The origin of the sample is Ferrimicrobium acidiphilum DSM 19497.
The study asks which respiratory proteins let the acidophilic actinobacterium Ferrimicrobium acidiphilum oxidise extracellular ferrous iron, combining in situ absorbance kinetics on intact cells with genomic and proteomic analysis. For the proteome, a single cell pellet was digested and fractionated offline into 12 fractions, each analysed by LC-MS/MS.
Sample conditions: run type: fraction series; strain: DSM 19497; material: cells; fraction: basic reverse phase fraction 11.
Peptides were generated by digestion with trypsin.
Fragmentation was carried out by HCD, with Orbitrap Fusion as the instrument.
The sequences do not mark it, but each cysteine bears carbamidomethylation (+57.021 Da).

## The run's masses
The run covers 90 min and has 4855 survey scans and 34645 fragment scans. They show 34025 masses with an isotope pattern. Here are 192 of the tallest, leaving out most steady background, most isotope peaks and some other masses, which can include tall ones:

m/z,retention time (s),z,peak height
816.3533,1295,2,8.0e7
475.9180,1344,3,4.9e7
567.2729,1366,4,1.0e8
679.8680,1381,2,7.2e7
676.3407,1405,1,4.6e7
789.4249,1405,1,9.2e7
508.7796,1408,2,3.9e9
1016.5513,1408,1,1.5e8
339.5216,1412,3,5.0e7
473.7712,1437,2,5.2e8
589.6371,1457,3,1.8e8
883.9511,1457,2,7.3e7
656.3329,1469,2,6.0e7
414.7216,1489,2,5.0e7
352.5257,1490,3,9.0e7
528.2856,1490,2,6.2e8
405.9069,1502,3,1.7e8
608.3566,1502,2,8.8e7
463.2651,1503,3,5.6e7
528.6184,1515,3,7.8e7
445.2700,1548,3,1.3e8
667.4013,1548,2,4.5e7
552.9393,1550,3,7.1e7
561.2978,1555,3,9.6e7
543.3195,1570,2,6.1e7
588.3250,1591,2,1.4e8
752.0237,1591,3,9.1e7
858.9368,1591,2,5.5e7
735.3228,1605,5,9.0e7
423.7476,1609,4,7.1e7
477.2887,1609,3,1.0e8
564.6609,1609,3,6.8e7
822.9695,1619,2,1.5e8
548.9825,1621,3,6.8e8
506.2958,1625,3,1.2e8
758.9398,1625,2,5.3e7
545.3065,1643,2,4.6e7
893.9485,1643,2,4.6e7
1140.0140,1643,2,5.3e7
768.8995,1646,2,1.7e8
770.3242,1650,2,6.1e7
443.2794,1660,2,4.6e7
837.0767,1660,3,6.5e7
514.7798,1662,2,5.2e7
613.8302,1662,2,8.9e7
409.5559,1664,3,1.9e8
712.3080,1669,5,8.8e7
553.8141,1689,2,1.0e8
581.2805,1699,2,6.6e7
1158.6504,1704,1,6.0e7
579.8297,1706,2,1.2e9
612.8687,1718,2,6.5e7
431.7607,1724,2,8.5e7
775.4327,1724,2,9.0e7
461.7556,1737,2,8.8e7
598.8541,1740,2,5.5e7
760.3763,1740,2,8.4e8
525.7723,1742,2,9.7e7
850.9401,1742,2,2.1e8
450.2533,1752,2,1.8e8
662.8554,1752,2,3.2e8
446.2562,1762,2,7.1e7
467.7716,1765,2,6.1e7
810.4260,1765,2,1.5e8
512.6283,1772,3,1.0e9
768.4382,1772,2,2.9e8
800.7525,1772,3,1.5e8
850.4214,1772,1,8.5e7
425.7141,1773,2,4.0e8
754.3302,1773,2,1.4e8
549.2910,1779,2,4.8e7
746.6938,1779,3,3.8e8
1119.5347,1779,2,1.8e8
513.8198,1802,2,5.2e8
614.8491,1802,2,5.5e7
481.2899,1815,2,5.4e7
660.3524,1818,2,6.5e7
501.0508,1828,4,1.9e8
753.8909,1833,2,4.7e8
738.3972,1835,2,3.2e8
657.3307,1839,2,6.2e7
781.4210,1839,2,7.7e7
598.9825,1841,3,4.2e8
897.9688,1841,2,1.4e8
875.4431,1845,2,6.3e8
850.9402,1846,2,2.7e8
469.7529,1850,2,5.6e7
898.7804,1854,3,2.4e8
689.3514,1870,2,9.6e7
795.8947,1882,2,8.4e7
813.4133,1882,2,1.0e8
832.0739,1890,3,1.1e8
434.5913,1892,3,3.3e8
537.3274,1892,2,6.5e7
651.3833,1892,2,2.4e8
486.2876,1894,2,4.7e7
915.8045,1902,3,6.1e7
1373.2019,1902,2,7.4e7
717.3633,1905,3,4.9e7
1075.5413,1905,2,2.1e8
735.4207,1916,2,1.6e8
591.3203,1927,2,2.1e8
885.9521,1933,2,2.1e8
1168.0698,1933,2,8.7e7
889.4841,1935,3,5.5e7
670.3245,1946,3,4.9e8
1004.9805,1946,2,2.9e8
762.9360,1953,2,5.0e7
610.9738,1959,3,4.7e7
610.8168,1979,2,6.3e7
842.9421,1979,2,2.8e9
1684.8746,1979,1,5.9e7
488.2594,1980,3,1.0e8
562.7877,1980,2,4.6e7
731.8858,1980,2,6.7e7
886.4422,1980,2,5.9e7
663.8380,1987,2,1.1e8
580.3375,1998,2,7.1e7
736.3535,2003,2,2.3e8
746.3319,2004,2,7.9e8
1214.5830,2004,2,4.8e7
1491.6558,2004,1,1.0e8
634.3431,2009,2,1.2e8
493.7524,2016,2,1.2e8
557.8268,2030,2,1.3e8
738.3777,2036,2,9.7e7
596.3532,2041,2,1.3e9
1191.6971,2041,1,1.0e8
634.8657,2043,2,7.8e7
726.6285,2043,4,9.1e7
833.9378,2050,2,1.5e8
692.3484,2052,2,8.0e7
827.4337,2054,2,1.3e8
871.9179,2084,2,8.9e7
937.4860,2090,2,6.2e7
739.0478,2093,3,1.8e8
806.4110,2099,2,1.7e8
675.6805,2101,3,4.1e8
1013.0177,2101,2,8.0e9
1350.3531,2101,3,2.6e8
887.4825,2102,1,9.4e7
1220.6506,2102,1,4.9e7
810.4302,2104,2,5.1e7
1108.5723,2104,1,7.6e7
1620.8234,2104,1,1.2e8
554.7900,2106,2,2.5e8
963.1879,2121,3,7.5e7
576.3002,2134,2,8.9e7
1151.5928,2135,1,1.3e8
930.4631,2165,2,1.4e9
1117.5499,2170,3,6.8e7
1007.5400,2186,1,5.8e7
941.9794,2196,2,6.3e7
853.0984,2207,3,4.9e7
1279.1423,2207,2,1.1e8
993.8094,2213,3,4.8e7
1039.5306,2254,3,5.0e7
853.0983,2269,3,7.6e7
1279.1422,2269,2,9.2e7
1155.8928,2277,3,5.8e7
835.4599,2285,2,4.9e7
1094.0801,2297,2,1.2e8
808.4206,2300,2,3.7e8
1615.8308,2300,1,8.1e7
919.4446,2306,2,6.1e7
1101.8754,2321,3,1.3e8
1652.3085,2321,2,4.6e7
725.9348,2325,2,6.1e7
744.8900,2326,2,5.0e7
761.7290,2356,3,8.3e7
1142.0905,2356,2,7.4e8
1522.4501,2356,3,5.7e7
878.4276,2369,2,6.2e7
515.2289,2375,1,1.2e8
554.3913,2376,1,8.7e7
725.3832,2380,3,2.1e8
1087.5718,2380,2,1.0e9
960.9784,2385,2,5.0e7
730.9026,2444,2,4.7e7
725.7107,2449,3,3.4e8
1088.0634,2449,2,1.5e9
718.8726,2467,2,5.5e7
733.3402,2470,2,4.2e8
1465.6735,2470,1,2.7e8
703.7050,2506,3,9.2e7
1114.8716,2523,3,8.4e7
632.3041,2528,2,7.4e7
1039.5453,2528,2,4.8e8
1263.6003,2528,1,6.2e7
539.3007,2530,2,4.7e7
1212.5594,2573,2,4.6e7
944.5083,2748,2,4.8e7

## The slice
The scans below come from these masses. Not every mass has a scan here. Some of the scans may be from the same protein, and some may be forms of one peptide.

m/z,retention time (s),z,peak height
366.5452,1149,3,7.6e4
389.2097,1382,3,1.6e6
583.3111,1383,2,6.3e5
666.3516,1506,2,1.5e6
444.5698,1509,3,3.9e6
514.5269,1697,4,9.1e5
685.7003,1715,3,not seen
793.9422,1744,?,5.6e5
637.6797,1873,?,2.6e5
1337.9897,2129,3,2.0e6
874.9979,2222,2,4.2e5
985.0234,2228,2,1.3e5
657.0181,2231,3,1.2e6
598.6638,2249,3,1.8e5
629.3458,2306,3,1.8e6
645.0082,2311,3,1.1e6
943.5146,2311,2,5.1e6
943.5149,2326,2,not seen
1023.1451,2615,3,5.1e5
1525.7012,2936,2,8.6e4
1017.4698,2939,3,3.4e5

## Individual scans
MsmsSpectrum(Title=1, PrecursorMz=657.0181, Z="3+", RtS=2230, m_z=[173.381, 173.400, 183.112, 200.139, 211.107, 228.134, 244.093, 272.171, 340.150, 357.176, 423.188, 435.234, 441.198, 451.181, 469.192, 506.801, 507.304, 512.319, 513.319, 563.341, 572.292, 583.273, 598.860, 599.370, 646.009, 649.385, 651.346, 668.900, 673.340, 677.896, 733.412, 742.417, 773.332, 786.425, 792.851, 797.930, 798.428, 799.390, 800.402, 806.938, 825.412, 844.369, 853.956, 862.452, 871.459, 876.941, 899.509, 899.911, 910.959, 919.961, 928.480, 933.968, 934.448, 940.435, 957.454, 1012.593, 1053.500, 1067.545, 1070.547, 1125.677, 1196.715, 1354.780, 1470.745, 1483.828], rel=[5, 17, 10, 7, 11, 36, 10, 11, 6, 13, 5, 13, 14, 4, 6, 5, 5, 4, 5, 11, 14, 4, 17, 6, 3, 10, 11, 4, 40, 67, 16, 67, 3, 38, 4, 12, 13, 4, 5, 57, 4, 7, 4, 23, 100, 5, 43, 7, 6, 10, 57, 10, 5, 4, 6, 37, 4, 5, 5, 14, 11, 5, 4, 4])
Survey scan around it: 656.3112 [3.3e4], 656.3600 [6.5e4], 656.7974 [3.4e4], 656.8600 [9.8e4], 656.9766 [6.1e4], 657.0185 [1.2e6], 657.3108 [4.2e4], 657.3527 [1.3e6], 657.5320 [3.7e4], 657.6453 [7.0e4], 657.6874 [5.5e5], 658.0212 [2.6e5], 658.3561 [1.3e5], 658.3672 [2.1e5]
Identified fragments:
272.171	y2
435.234	y3
572.292	y4
673.340	y5
786.425	y6
899.509	y7
1012.593	y8
506.801	y8++
1125.677	y9
563.341	y9++
1196.715	y10
598.860	y10++
649.385	y11++
1354.780	y12
677.896	y12++
1483.828	y13
742.417	y13++
806.938	y14++
871.459	y15++
928.480	y16++
228.134	b2
357.176	b3
773.332	b7
844.369	b8
957.454	b9
733.412	y13-H2O++
797.930	y14-H2O++
798.428	y14-NH3++
862.452	y15-H2O++
919.961	y16-NH3++
211.107	b2-NH3
340.150	b3-NH3
469.192	b4-NH3
1053.500	b10-NH3
200.139	a2
651.346	prec-NH3+++
244.093	internal-NE
507.304	y8++ isotope
Proposed sequence: LNEEQ[+0.9840]GTALLLITHYPR 99%
From: Vegetative protein 296 (sufC2, A0A0D8FY49)

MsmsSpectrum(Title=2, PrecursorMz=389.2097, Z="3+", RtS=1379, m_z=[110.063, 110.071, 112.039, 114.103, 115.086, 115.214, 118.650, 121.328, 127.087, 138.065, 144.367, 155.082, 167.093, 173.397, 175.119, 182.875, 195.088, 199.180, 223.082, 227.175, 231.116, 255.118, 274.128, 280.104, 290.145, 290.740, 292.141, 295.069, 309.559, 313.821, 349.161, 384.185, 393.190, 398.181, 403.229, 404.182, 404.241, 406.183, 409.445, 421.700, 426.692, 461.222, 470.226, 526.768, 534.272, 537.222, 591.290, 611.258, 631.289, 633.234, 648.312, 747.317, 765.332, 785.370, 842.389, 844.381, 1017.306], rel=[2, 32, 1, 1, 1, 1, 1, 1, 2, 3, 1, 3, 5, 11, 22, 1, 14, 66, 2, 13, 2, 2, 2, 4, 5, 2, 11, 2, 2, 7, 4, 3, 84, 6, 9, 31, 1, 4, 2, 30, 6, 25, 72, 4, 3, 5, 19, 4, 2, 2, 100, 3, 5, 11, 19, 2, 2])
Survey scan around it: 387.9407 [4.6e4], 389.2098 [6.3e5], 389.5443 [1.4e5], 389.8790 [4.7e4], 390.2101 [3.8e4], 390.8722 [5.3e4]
Identified fragments:
175.119	y1
290.145	y2
403.229	y3
534.272	y4
591.290	y5
648.312	y6
785.370	y7
393.190	y7++
842.389	y8
421.700	y8++
470.226	y9++
313.821	y9+++
526.768	y10++
227.175	b2
631.289	y6-NH3
384.185	y7-H2O++
461.222	y9-H2O++
199.180	a2
127.087	internal-PG-CO
155.082	internal-PG
167.093	internal-GH-CO
195.088	internal-GH
292.141	internal-PGH
349.161	internal-PGHG
406.183	internal-PGHGG
537.222	internal-PGHGGM
110.071	Imm-H
Proposed sequence: LLPGHGGMLDR 99%
From: Phosphatidate cytidylyltransferase (cdsA, A0A0D8FVX6)

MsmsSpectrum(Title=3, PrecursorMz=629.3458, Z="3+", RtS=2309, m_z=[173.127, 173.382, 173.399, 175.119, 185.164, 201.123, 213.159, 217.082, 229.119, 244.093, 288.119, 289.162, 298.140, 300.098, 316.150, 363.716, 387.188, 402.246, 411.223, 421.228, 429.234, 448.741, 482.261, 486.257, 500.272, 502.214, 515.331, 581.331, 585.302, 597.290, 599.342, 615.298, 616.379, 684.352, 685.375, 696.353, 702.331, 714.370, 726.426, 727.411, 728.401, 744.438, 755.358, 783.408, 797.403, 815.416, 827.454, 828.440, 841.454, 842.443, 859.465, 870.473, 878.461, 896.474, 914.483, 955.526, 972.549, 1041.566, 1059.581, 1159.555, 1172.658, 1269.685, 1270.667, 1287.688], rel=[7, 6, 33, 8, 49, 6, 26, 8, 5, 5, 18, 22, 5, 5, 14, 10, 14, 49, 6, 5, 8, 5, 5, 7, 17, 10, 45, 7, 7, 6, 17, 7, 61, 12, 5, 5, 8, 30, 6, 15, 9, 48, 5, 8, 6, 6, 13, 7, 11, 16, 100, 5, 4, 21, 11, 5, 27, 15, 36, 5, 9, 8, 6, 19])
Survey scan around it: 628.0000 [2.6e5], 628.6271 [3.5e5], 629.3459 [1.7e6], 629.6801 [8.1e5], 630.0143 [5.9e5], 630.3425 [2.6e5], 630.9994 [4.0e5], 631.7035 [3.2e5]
Identified fragments:
175.119	y1
289.162	y2
402.246	y3
515.331	y4
616.379	y5
744.438	y6
859.465	y7
972.549	y8
1059.581	y9
1172.658	y10
1287.688	y11
213.159	b2
429.234	b4
500.272	b5
599.342	b6
714.370	b7
827.454	b8
914.483	b9
1270.667	b12
726.426	y6-H2O
727.411	y6-NH3
363.716	y6-H2O++
841.454	y7-H2O
842.443	y7-NH3
421.228	y7-H2O++
955.526	y8-NH3
1041.566	y9-H2O
1269.685	y11-H2O
685.375	y12-NH3++
828.440	y15-H2O++
878.461	y16-NH3++
411.223	b4-H2O
482.261	b5-H2O
581.331	b6-H2O
696.353	b7-H2O
896.474	b9-H2O
185.164	a2
173.127	internal-LS-CO
201.123	internal-LS
217.082	internal-SE
229.119	internal-DL
244.093	internal-DQ
288.119	internal-SEA
298.140	internal-VSE-H2O
316.150	internal-VSE
387.188	internal-VSEA
Proposed sequence: IVSEAVDLSLDQTLLNR 99%
From: Vegetative protein 296 (sufC2, A0A0D8FY49)

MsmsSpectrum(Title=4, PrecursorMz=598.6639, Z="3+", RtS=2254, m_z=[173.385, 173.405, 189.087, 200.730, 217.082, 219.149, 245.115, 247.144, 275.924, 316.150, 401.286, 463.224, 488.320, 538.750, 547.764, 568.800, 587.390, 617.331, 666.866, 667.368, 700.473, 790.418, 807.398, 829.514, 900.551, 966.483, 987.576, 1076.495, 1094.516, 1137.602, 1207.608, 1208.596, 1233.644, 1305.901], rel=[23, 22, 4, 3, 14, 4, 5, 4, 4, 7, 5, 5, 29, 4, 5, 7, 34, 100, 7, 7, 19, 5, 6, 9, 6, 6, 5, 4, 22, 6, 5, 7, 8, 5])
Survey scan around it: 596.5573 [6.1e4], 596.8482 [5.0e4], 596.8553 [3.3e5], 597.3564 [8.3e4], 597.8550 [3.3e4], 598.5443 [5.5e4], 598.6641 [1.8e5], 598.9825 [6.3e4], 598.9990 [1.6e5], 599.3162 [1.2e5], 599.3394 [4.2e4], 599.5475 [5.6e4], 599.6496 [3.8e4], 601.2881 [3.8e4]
Identified fragments:
401.286	y3
488.320	y4
587.390	y5
700.473	y6
829.514	y7
900.551	y8
987.576	y9
807.398	b7
1094.516	b10
547.764	b10++
1207.608	b11
1076.495	b10-H2O
538.750	b10-H2O++
Proposed sequence: ELEHGQLSAELVSLIR 90%
From: Chromosome partition protein Smc (smc3, A0A0D8FR47)

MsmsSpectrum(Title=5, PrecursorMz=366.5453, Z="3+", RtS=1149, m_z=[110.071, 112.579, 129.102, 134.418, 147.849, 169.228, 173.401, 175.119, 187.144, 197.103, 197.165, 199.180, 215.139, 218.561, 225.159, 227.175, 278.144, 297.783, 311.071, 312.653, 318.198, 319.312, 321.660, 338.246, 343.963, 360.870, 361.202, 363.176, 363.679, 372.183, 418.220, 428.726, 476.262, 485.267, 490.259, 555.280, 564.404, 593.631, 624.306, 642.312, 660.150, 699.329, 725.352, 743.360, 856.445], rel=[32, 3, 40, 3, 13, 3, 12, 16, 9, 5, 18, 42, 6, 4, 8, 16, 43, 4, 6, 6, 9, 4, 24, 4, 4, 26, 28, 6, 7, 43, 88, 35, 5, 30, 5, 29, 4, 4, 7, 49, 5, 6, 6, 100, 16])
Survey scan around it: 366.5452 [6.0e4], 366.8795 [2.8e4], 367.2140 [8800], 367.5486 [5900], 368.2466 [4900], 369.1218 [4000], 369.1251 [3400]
Identified fragments:
175.119	y1
361.202	y2
418.220	y3
555.280	y4
278.144	y4++
642.312	y5
321.660	y5++
743.360	y6
372.183	y6++
856.445	y7
428.726	y7++
485.267	y8++
624.306	y5-H2O
312.653	y5-H2O++
725.352	y6-H2O
363.176	y6-H2O++
476.262	y8-H2O++
225.159	b2-NH3
338.246	b3-NH3
360.870	prec-NH3+++
187.144	internal-LT-CO
199.180	internal-LL-CO
215.139	internal-LT
227.175	internal-LL
110.071	Imm-H
Proposed sequence: KLLTSHGWR 99%
From: Bacterial extracellular solute-binding protein (FEAC_15970, A0A0D8FTR0)

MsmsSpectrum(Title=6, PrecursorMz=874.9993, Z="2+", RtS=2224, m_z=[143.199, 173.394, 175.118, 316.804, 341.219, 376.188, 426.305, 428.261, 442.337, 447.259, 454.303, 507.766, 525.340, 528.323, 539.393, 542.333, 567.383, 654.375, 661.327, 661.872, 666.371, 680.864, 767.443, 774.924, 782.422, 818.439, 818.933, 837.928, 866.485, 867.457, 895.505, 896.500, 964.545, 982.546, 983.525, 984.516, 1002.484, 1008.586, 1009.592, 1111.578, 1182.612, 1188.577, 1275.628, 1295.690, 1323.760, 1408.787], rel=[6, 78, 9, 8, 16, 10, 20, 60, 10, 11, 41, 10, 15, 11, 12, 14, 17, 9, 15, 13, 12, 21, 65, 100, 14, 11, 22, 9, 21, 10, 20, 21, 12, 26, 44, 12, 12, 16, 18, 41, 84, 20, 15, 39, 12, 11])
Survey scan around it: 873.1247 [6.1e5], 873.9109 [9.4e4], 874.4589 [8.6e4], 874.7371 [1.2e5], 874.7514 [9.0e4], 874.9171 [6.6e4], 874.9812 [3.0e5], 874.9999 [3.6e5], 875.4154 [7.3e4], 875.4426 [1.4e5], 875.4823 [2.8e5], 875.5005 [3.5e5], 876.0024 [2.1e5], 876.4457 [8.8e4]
Identified fragments:
175.118	y1
428.261	y4
767.443	y7
896.500	y8
983.525	y9
1111.578	y10
1182.612	y11
1295.690	y12
1408.787	y13
341.219	b4
454.303	b5
567.383	b6
982.546	b10
964.545	b10-H2O
426.305	a5
539.393	a6
866.485	prec-NH3++
Proposed sequence: LGVALIAQSQ[+0.9840]PEIPGVR 70%; alternatively LGVALIAQ[+0.9840]SQPEIPGVR 25%
From: Vegetative protein 296 (sufC2, A0A0D8FY49)

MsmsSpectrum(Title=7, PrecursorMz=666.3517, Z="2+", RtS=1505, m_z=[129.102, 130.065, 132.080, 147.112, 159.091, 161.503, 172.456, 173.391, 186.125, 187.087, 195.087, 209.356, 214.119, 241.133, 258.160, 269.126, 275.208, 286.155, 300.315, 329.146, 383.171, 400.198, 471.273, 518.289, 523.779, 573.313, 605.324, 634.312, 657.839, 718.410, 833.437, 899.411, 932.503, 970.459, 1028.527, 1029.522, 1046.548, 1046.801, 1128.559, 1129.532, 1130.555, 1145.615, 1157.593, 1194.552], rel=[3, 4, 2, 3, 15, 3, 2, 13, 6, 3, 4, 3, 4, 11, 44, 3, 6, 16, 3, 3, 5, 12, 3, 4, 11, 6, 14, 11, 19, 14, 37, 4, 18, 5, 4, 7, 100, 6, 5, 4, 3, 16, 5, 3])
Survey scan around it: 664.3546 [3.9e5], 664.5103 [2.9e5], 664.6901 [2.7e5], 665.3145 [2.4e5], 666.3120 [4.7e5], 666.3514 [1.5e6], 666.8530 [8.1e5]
Identified fragments:
147.112	y1
275.208	y2
518.289	y5
605.324	y6
718.410	y7
833.437	y8
932.503	y9
1046.548	y10
523.779	y10++
1145.615	y11
573.313	y11++
286.155	b2
400.198	b3
129.102	y1-H2O
1028.527	y10-H2O
1029.522	y10-NH3
383.171	b3-NH3
258.160	a2
657.839	prec-NH3++
186.125	internal-VN-CO
214.119	internal-VN
329.146	internal-NVD
159.091	Imm-W
Proposed sequence: WVNVDLSGGEKK 99%
From: Vegetative protein 296 (sufC2, A0A0D8FY49)

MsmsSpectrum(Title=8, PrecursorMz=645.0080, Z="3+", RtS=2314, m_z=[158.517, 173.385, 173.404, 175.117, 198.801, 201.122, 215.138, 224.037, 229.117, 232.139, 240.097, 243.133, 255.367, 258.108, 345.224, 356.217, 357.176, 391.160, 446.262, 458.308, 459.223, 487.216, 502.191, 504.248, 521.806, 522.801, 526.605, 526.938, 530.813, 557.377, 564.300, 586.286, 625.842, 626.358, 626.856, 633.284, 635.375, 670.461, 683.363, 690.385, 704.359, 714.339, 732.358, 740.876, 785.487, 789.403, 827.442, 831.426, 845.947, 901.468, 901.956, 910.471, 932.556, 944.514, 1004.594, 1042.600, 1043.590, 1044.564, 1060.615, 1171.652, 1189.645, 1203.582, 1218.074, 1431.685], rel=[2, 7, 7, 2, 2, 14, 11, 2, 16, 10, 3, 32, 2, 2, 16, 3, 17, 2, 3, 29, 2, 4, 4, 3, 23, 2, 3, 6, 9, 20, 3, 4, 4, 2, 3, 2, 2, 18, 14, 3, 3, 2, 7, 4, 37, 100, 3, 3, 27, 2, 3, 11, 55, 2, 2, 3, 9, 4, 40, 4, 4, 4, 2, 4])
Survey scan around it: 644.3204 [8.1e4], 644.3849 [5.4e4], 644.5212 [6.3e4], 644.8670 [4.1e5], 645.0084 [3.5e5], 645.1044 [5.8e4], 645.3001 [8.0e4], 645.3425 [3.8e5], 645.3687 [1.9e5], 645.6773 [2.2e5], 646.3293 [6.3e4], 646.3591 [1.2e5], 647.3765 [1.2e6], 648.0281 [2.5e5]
Identified fragments:
446.262	y4
690.385	y6
625.842	y11++
683.363	y12++
740.876	y13++
789.403	y14++
526.605	y14+++
845.947	y15++
564.300	y15+++
910.471	y16++
243.133	b2
356.217	b3
732.358	y13-NH3++
901.468	y16-H2O++
901.956	y16-NH3++
827.442	b15-H2O++
215.138	a2
526.938	y14+++ isotope
Proposed sequence: LEIPDDRFTGVMIALDK 99%
From: Histidine--tRNA ligase (hisS, A0A0D8FTV4)
Likely interfering peptide: VEQFDLVILGR, 2+, precursor 644.87. Ions: y1 175.117, b2 229.117, y2 232.139, y3 345.224, b3 357.176, y4 458.308, b4 504.248, y5 557.377, y6 670.461, y7 785.487, b7 831.426, y8 932.556, b8 944.514, y9 1060.615

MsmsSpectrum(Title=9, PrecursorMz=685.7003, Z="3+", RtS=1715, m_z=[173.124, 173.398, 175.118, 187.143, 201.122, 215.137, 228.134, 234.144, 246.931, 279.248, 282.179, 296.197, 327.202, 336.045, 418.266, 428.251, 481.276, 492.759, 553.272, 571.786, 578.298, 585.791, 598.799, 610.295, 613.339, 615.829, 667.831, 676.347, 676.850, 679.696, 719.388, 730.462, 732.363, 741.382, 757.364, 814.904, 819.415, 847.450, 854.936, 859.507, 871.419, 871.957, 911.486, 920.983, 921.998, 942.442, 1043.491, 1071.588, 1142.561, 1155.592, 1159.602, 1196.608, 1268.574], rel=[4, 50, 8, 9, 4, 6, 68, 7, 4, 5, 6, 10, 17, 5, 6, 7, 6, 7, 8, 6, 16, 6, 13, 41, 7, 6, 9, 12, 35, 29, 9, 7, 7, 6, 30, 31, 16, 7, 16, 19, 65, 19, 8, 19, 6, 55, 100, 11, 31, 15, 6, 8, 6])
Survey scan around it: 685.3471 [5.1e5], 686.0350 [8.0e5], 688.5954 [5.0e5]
Identified fragments:
234.144	y2
418.266	y4
719.388	y7
847.450	y8
492.759	y9++
598.799	y11++
730.462	b6
859.507	b7
1071.588	b9
819.415	b14++
854.936	b15++
911.486	b16++
201.122	y4-NH3++
679.696	prec-H2O+++
Proposed sequence: RLTVIFEPDHQTAEALSK 90%
From: Histidine--tRNA ligase (hisS, A0A0D8FTV4)

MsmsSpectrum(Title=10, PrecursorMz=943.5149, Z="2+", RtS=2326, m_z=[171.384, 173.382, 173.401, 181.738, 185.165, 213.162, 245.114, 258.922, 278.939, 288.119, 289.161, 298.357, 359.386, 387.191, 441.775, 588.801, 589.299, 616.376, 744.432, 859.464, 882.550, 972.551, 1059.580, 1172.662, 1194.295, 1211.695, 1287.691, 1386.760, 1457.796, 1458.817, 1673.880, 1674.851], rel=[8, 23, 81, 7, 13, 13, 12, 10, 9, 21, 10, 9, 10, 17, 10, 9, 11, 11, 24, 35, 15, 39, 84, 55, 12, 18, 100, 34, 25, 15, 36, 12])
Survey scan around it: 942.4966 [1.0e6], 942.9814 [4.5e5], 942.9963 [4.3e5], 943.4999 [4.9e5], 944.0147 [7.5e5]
The same neutral mass as scan 3, at another charge and at about the same time. Shared peaks include that scan's y2, y5, y6, y7, y8, y9, y10 and y11.
Identified fragments:
289.161	y2
616.376	y5
744.432	y6
859.464	y7
972.551	y8
1059.580	y9
1172.662	y10
1287.691	y11
1386.760	y12
1457.796	y13
1673.880	y15
213.162	b2
185.165	a2
288.119	internal-SEA
Proposed sequence: IVSEAVDLSLDQTLLNR 99%
From: Vegetative protein 296 (sufC2, A0A0D8FY49)

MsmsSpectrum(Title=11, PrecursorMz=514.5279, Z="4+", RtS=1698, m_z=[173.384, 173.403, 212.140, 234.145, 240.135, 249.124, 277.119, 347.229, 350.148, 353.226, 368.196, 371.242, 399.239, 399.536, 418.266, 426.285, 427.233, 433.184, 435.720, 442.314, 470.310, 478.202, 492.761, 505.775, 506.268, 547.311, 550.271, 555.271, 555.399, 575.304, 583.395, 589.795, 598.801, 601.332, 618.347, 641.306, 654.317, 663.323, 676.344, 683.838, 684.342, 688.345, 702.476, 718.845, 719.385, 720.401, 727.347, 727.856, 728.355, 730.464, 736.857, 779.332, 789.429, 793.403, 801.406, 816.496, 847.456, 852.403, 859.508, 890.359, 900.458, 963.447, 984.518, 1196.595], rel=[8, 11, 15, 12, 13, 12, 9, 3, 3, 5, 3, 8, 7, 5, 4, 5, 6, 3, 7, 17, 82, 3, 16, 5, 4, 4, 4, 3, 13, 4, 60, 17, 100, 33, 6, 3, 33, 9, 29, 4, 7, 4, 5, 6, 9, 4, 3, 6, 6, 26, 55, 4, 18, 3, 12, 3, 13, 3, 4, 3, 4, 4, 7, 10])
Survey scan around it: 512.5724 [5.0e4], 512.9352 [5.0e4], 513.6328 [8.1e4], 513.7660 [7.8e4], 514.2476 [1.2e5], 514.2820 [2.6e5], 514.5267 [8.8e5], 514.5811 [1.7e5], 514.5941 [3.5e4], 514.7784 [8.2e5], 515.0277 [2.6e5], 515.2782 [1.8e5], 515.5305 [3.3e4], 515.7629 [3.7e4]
The same neutral mass as scan 9, in a different charge state and at about the same time. Recurring here: that scan's b6, b7, y2, y4, y8, y9++ and y11++.
Identified fragments:
234.145	y2
347.229	y3
418.266	y4
547.311	y5
618.347	y6
847.456	y8
984.518	y9
492.761	y9++
550.271	y10++
1196.595	y11
598.801	y11++
399.536	y11+++
663.323	y12++
736.857	y13++
793.403	y14++
371.242	b3
470.310	b4
583.395	b5
730.464	b6
859.508	b7
589.795	y11-H2O++
654.317	y12-H2O++
727.856	y13-H2O++
442.314	a4
555.399	a5
249.124	internal-FE-CO
277.119	internal-FE
350.148	internal-PDH
478.202	internal-PDHQ
728.355	y13-H2O++ isotope
Proposed sequence: RLTVIFEPDHQTAEALSK 99%
From: Histidine--tRNA ligase (hisS, A0A0D8FTV4)

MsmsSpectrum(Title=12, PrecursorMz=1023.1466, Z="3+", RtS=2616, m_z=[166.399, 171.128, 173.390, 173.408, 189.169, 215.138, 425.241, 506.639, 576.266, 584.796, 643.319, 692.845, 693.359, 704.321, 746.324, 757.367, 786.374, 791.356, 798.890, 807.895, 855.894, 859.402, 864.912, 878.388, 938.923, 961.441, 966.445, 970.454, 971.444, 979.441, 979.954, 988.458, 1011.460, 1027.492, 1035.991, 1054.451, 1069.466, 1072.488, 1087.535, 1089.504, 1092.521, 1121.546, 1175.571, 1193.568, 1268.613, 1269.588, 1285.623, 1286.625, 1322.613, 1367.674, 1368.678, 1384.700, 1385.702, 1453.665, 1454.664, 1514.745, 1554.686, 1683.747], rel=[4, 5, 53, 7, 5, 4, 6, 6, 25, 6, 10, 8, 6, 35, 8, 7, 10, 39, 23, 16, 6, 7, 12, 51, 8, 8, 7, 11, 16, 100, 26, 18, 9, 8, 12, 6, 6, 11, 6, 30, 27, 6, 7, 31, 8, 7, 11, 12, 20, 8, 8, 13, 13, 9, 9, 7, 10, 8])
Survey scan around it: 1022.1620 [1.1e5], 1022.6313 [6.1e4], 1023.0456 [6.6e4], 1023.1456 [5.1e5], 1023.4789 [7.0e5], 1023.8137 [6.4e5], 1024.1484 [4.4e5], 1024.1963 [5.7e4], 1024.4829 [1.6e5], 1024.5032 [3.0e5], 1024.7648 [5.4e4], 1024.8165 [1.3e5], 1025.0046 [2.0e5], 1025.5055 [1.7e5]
Identified fragments:
576.266	y5
704.321	y7
791.356	y8
878.388	y9
979.441	y10
1092.521	y11
1193.568	y12
1322.613	y13
1453.665	y14
1554.686	y15
1683.747	y16
746.324	b6
859.402	b7
988.458	b8
1089.504	b9
1285.623	b11
643.319	b11++
1384.700	b12
692.845	b12++
757.367	b13++
807.895	b14++
1175.571	y12-H2O
970.454	b8-H2O
1072.488	b9-NH3
1268.613	b11-NH3
1367.674	b12-NH3
798.890	b14-H2O++
864.912	b15-NH3++
979.954	b17-NH3++
1035.991	b18-H2O++
215.138	internal-TL
425.241	internal-PVVE
1286.625	b11 isotope
1368.678	b12-NH3 isotope
1385.702	b12 isotope
1454.664	y14 isotope
Proposed sequence: QHGFFEIETPVVETMETLTSSGAGENEK 99%
From: Histidine--tRNA ligase (hisS, A0A0D8FTV4)

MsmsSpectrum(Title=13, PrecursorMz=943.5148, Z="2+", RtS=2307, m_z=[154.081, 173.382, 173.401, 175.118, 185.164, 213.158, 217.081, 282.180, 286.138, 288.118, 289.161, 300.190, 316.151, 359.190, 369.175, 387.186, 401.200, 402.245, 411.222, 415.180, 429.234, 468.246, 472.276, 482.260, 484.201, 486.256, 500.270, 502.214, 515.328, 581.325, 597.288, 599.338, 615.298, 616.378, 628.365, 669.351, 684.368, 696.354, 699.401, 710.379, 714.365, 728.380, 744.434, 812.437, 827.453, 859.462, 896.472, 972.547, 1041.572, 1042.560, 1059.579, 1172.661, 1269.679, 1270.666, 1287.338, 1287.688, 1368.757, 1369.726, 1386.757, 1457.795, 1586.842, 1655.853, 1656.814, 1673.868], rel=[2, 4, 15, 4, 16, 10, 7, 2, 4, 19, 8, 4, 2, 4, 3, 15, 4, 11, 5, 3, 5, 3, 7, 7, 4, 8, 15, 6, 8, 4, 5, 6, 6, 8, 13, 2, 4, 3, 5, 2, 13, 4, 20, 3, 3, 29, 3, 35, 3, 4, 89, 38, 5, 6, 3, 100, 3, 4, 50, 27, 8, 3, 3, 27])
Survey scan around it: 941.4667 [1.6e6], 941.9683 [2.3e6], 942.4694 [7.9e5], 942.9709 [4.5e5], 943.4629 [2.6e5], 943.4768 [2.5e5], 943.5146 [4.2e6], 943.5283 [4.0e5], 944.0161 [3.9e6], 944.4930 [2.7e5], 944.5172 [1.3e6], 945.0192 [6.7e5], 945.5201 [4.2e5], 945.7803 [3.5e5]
The same precursor as scan 10 and at about the same time. Shared peaks include that scan's y7, y8, y9, y10, y11, y12, y13 and y15.
Identified fragments:
175.118	y1
289.161	y2
402.245	y3
515.328	y4
616.378	y5
744.434	y6
859.462	y7
972.547	y8
1059.579	y9
1172.661	y10
1287.688	y11
1386.757	y12
1457.795	y13
1586.842	y14
1673.868	y15
213.158	b2
300.190	b3
429.234	b4
500.270	b5
599.338	b6
714.365	b7
827.453	b8
1041.572	y9-H2O
1042.560	y9-NH3
1269.679	y11-H2O
1368.757	y12-H2O
1369.726	y12-NH3
1655.853	y15-H2O
282.180	b3-H2O
411.222	b4-H2O
482.260	b5-H2O
581.325	b6-H2O
696.354	b7-H2O
896.472	b9-H2O
185.164	a2
472.276	a5
217.081	internal-SE
286.138	internal-AVD
288.118	internal-SEA
316.151	internal-VSE
387.186	internal-VSEA
415.180	internal-EAVD
Proposed sequence: IVSEAVDLSLDQTLLNR 99%
From: Vegetative protein 296 (sufC2, A0A0D8FY49)

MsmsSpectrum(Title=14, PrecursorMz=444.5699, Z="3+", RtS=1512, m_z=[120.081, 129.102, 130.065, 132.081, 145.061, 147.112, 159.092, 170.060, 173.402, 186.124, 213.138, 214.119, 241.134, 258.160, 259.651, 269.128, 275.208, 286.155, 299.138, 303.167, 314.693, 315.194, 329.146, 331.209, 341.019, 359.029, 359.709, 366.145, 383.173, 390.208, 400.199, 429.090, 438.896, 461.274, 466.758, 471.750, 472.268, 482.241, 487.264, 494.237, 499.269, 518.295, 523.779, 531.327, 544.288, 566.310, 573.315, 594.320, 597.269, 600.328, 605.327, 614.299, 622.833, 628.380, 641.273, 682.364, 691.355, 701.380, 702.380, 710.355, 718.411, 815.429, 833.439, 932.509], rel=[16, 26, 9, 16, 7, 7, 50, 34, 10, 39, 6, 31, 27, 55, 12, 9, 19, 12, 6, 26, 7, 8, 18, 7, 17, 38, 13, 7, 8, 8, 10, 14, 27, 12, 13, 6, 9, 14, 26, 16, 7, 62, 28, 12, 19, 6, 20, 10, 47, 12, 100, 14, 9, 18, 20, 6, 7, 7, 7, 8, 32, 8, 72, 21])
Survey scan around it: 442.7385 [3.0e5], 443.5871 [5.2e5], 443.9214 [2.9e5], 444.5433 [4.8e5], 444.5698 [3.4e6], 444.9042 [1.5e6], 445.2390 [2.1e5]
Same neutral mass as scan 7, at another charge and at about the same time. Recurring here: scan 7's y2, y5, y6, y7, y8, y9, y10++ and y11++.
Identified fragments:
147.112	y1
275.208	y2
461.274	y4
518.295	y5
259.651	y5++
605.327	y6
303.167	y6++
718.411	y7
359.709	y7++
833.439	y8
932.509	y9
466.758	y9++
523.779	y10++
573.315	y11++
286.155	b2
400.199	b3
499.269	b4
614.299	b5
129.102	y1-H2O
701.380	y7-NH3
815.429	y8-H2O
383.173	b3-NH3
482.241	b4-NH3
597.269	b5-NH3
710.355	b6-NH3
258.160	a2
438.896	prec-NH3+++
145.061	internal-SG
186.124	internal-VN-CO
214.119	internal-VN
329.146	internal-NVD
159.092	Imm-W
Proposed sequence: WVNVDLSGGEKK 99%
From: Vegetative protein 296 (sufC2, A0A0D8FY49)
Likely interfering peptide: HGIADM[+15.9949]FGPQSR, 3+, precursor 444.54. Ions: y3 390.208, y4 487.264, b5 494.237, y5 544.288, b6 641.273, y6 691.355

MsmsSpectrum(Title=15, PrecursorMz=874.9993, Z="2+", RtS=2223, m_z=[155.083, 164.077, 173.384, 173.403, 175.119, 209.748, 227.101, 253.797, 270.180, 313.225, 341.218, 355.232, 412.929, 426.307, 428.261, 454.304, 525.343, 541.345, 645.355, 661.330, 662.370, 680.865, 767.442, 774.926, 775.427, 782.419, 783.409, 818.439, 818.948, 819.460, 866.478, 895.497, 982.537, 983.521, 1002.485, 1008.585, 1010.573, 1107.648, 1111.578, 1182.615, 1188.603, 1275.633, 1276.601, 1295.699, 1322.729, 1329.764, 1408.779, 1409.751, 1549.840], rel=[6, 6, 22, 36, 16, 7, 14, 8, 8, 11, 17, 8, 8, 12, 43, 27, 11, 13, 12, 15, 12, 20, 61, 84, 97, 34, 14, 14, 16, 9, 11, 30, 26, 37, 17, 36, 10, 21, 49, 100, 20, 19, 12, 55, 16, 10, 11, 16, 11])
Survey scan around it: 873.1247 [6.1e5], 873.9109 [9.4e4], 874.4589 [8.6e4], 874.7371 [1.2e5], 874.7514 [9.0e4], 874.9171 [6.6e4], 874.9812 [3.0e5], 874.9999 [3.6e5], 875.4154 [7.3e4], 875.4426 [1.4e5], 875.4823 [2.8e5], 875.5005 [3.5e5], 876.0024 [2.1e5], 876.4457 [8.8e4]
Identified fragments:
175.119	y1
428.261	y4
541.345	y5
767.442	y7
895.497	y8
1111.578	y10
1182.615	y11
1295.699	y12
1408.779	y13
270.180	b3
341.218	b4
454.304	b5
313.225	a4
426.307	a5
866.478	prec-NH3++
Proposed sequence: LGVALIAQ[+0.9840]SQPEIPGVR 85%; alternatively LGVALIAQSQ[+0.9840]PEIPGVR 5%
From: Vegetative protein 296 (sufC2, A0A0D8FY49)

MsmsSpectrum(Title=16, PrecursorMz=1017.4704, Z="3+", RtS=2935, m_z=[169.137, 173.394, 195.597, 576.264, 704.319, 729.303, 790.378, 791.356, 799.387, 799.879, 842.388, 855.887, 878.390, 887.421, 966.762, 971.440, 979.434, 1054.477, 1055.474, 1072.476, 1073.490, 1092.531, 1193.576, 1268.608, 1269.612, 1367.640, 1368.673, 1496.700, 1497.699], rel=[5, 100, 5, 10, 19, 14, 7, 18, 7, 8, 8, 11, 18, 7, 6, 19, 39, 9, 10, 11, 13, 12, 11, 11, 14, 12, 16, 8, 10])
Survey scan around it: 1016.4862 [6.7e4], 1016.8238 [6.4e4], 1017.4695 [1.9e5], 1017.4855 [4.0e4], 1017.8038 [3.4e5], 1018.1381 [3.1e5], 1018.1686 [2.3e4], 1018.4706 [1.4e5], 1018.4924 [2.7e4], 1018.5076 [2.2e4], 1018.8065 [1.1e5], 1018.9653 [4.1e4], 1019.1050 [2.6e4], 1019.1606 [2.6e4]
Compared with scan 12, the neutral mass is about 17.03 Da lighter. The peaks in common include that scan's y5, y7, y8, y9, y10, y11 and y12. Shifted by that mass: scan 12's b6 to 729.303, b7 to 842.388, b8 to 971.440, b9 to 1072.476, b11 to 1268.608.
Identified fragments:
576.264	y5
704.319	y7
791.356	y8
878.390	y9
979.434	y10
1092.531	y11
1193.576	y12
729.303	b6
842.388	b7
971.440	b8
1072.476	b9
1268.608	b11
1367.640	b12
1496.700	b13
799.387	b14++
1054.477	b9-H2O
790.378	b14-H2O++
855.887	b15-H2O++
1055.474	b9-H2O isotope
1269.612	b11 isotope
1497.699	b13 isotope
Proposed sequence: [-17.0265]-QHGFFEIETPVVETMETLTSSGAGENEK 99%
From: Histidine--tRNA ligase (hisS, A0A0D8FTV4)

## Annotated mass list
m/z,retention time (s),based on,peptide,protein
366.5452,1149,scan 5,KLLTSHGWR,Bacterial extracellular solute-binding protein (A0A0D8FTR0)
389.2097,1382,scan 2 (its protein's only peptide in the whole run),LLPGHGGMLDR,cdsA (rests on one peptide)
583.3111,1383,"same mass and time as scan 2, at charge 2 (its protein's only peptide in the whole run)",LLPGHGGMLDR,cdsA (rests on one peptide)
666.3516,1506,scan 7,WVNVDLSGGEKK,sufC2
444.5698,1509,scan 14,WVNVDLSGGEKK,sufC2
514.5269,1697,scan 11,RLTVIFEPDHQTAEALSK,hisS
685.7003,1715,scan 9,RLTVIFEPDHQTAEALSK,hisS
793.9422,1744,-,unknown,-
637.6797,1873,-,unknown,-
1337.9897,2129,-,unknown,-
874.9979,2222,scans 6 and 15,LGVALIAQ[+0.9840]SQPEIPGVR (site uncertain),sufC2
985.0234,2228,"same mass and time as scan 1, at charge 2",LNEEQ[+0.9840]GTALLLITHYPR,sufC2
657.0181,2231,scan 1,LNEEQ[+0.9840]GTALLLITHYPR,sufC2
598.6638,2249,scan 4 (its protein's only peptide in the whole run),ELEHGQLSAELVSLIR,smc3 (rests on one peptide)
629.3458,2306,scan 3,IVSEAVDLSLDQTLLNR,sufC2
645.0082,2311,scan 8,LEIPDDRFTGVMIALDK,hisS
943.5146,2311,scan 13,IVSEAVDLSLDQTLLNR,sufC2
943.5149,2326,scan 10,IVSEAVDLSLDQTLLNR,sufC2
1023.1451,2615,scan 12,QHGFFEIETPVVETMETLTSSGAGENEK,hisS
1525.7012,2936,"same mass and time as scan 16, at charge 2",[-17.0265]-QHGFFEIETPVVETMETLTSSGAGENEK,hisS
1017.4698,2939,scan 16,[-17.0265]-QHGFFEIETPVVETMETLTSSGAGENEK,hisS

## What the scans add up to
- Scans 1, 3, 6, 7, 10, 13, 14 and 15: 4 peptides of Vegetative protein 296 (sufC2, A0A0D8FY49). These scans cover residues 80-96, 119-147 and 186-202 of its 251 residues.
- Scans 8, 9, 11, 12 and 16: 3 peptides of Histidine--tRNA ligase (hisS, A0A0D8FTV4). These scans cover residues 34-61, 186-202 and 348-365 of its 424 residues.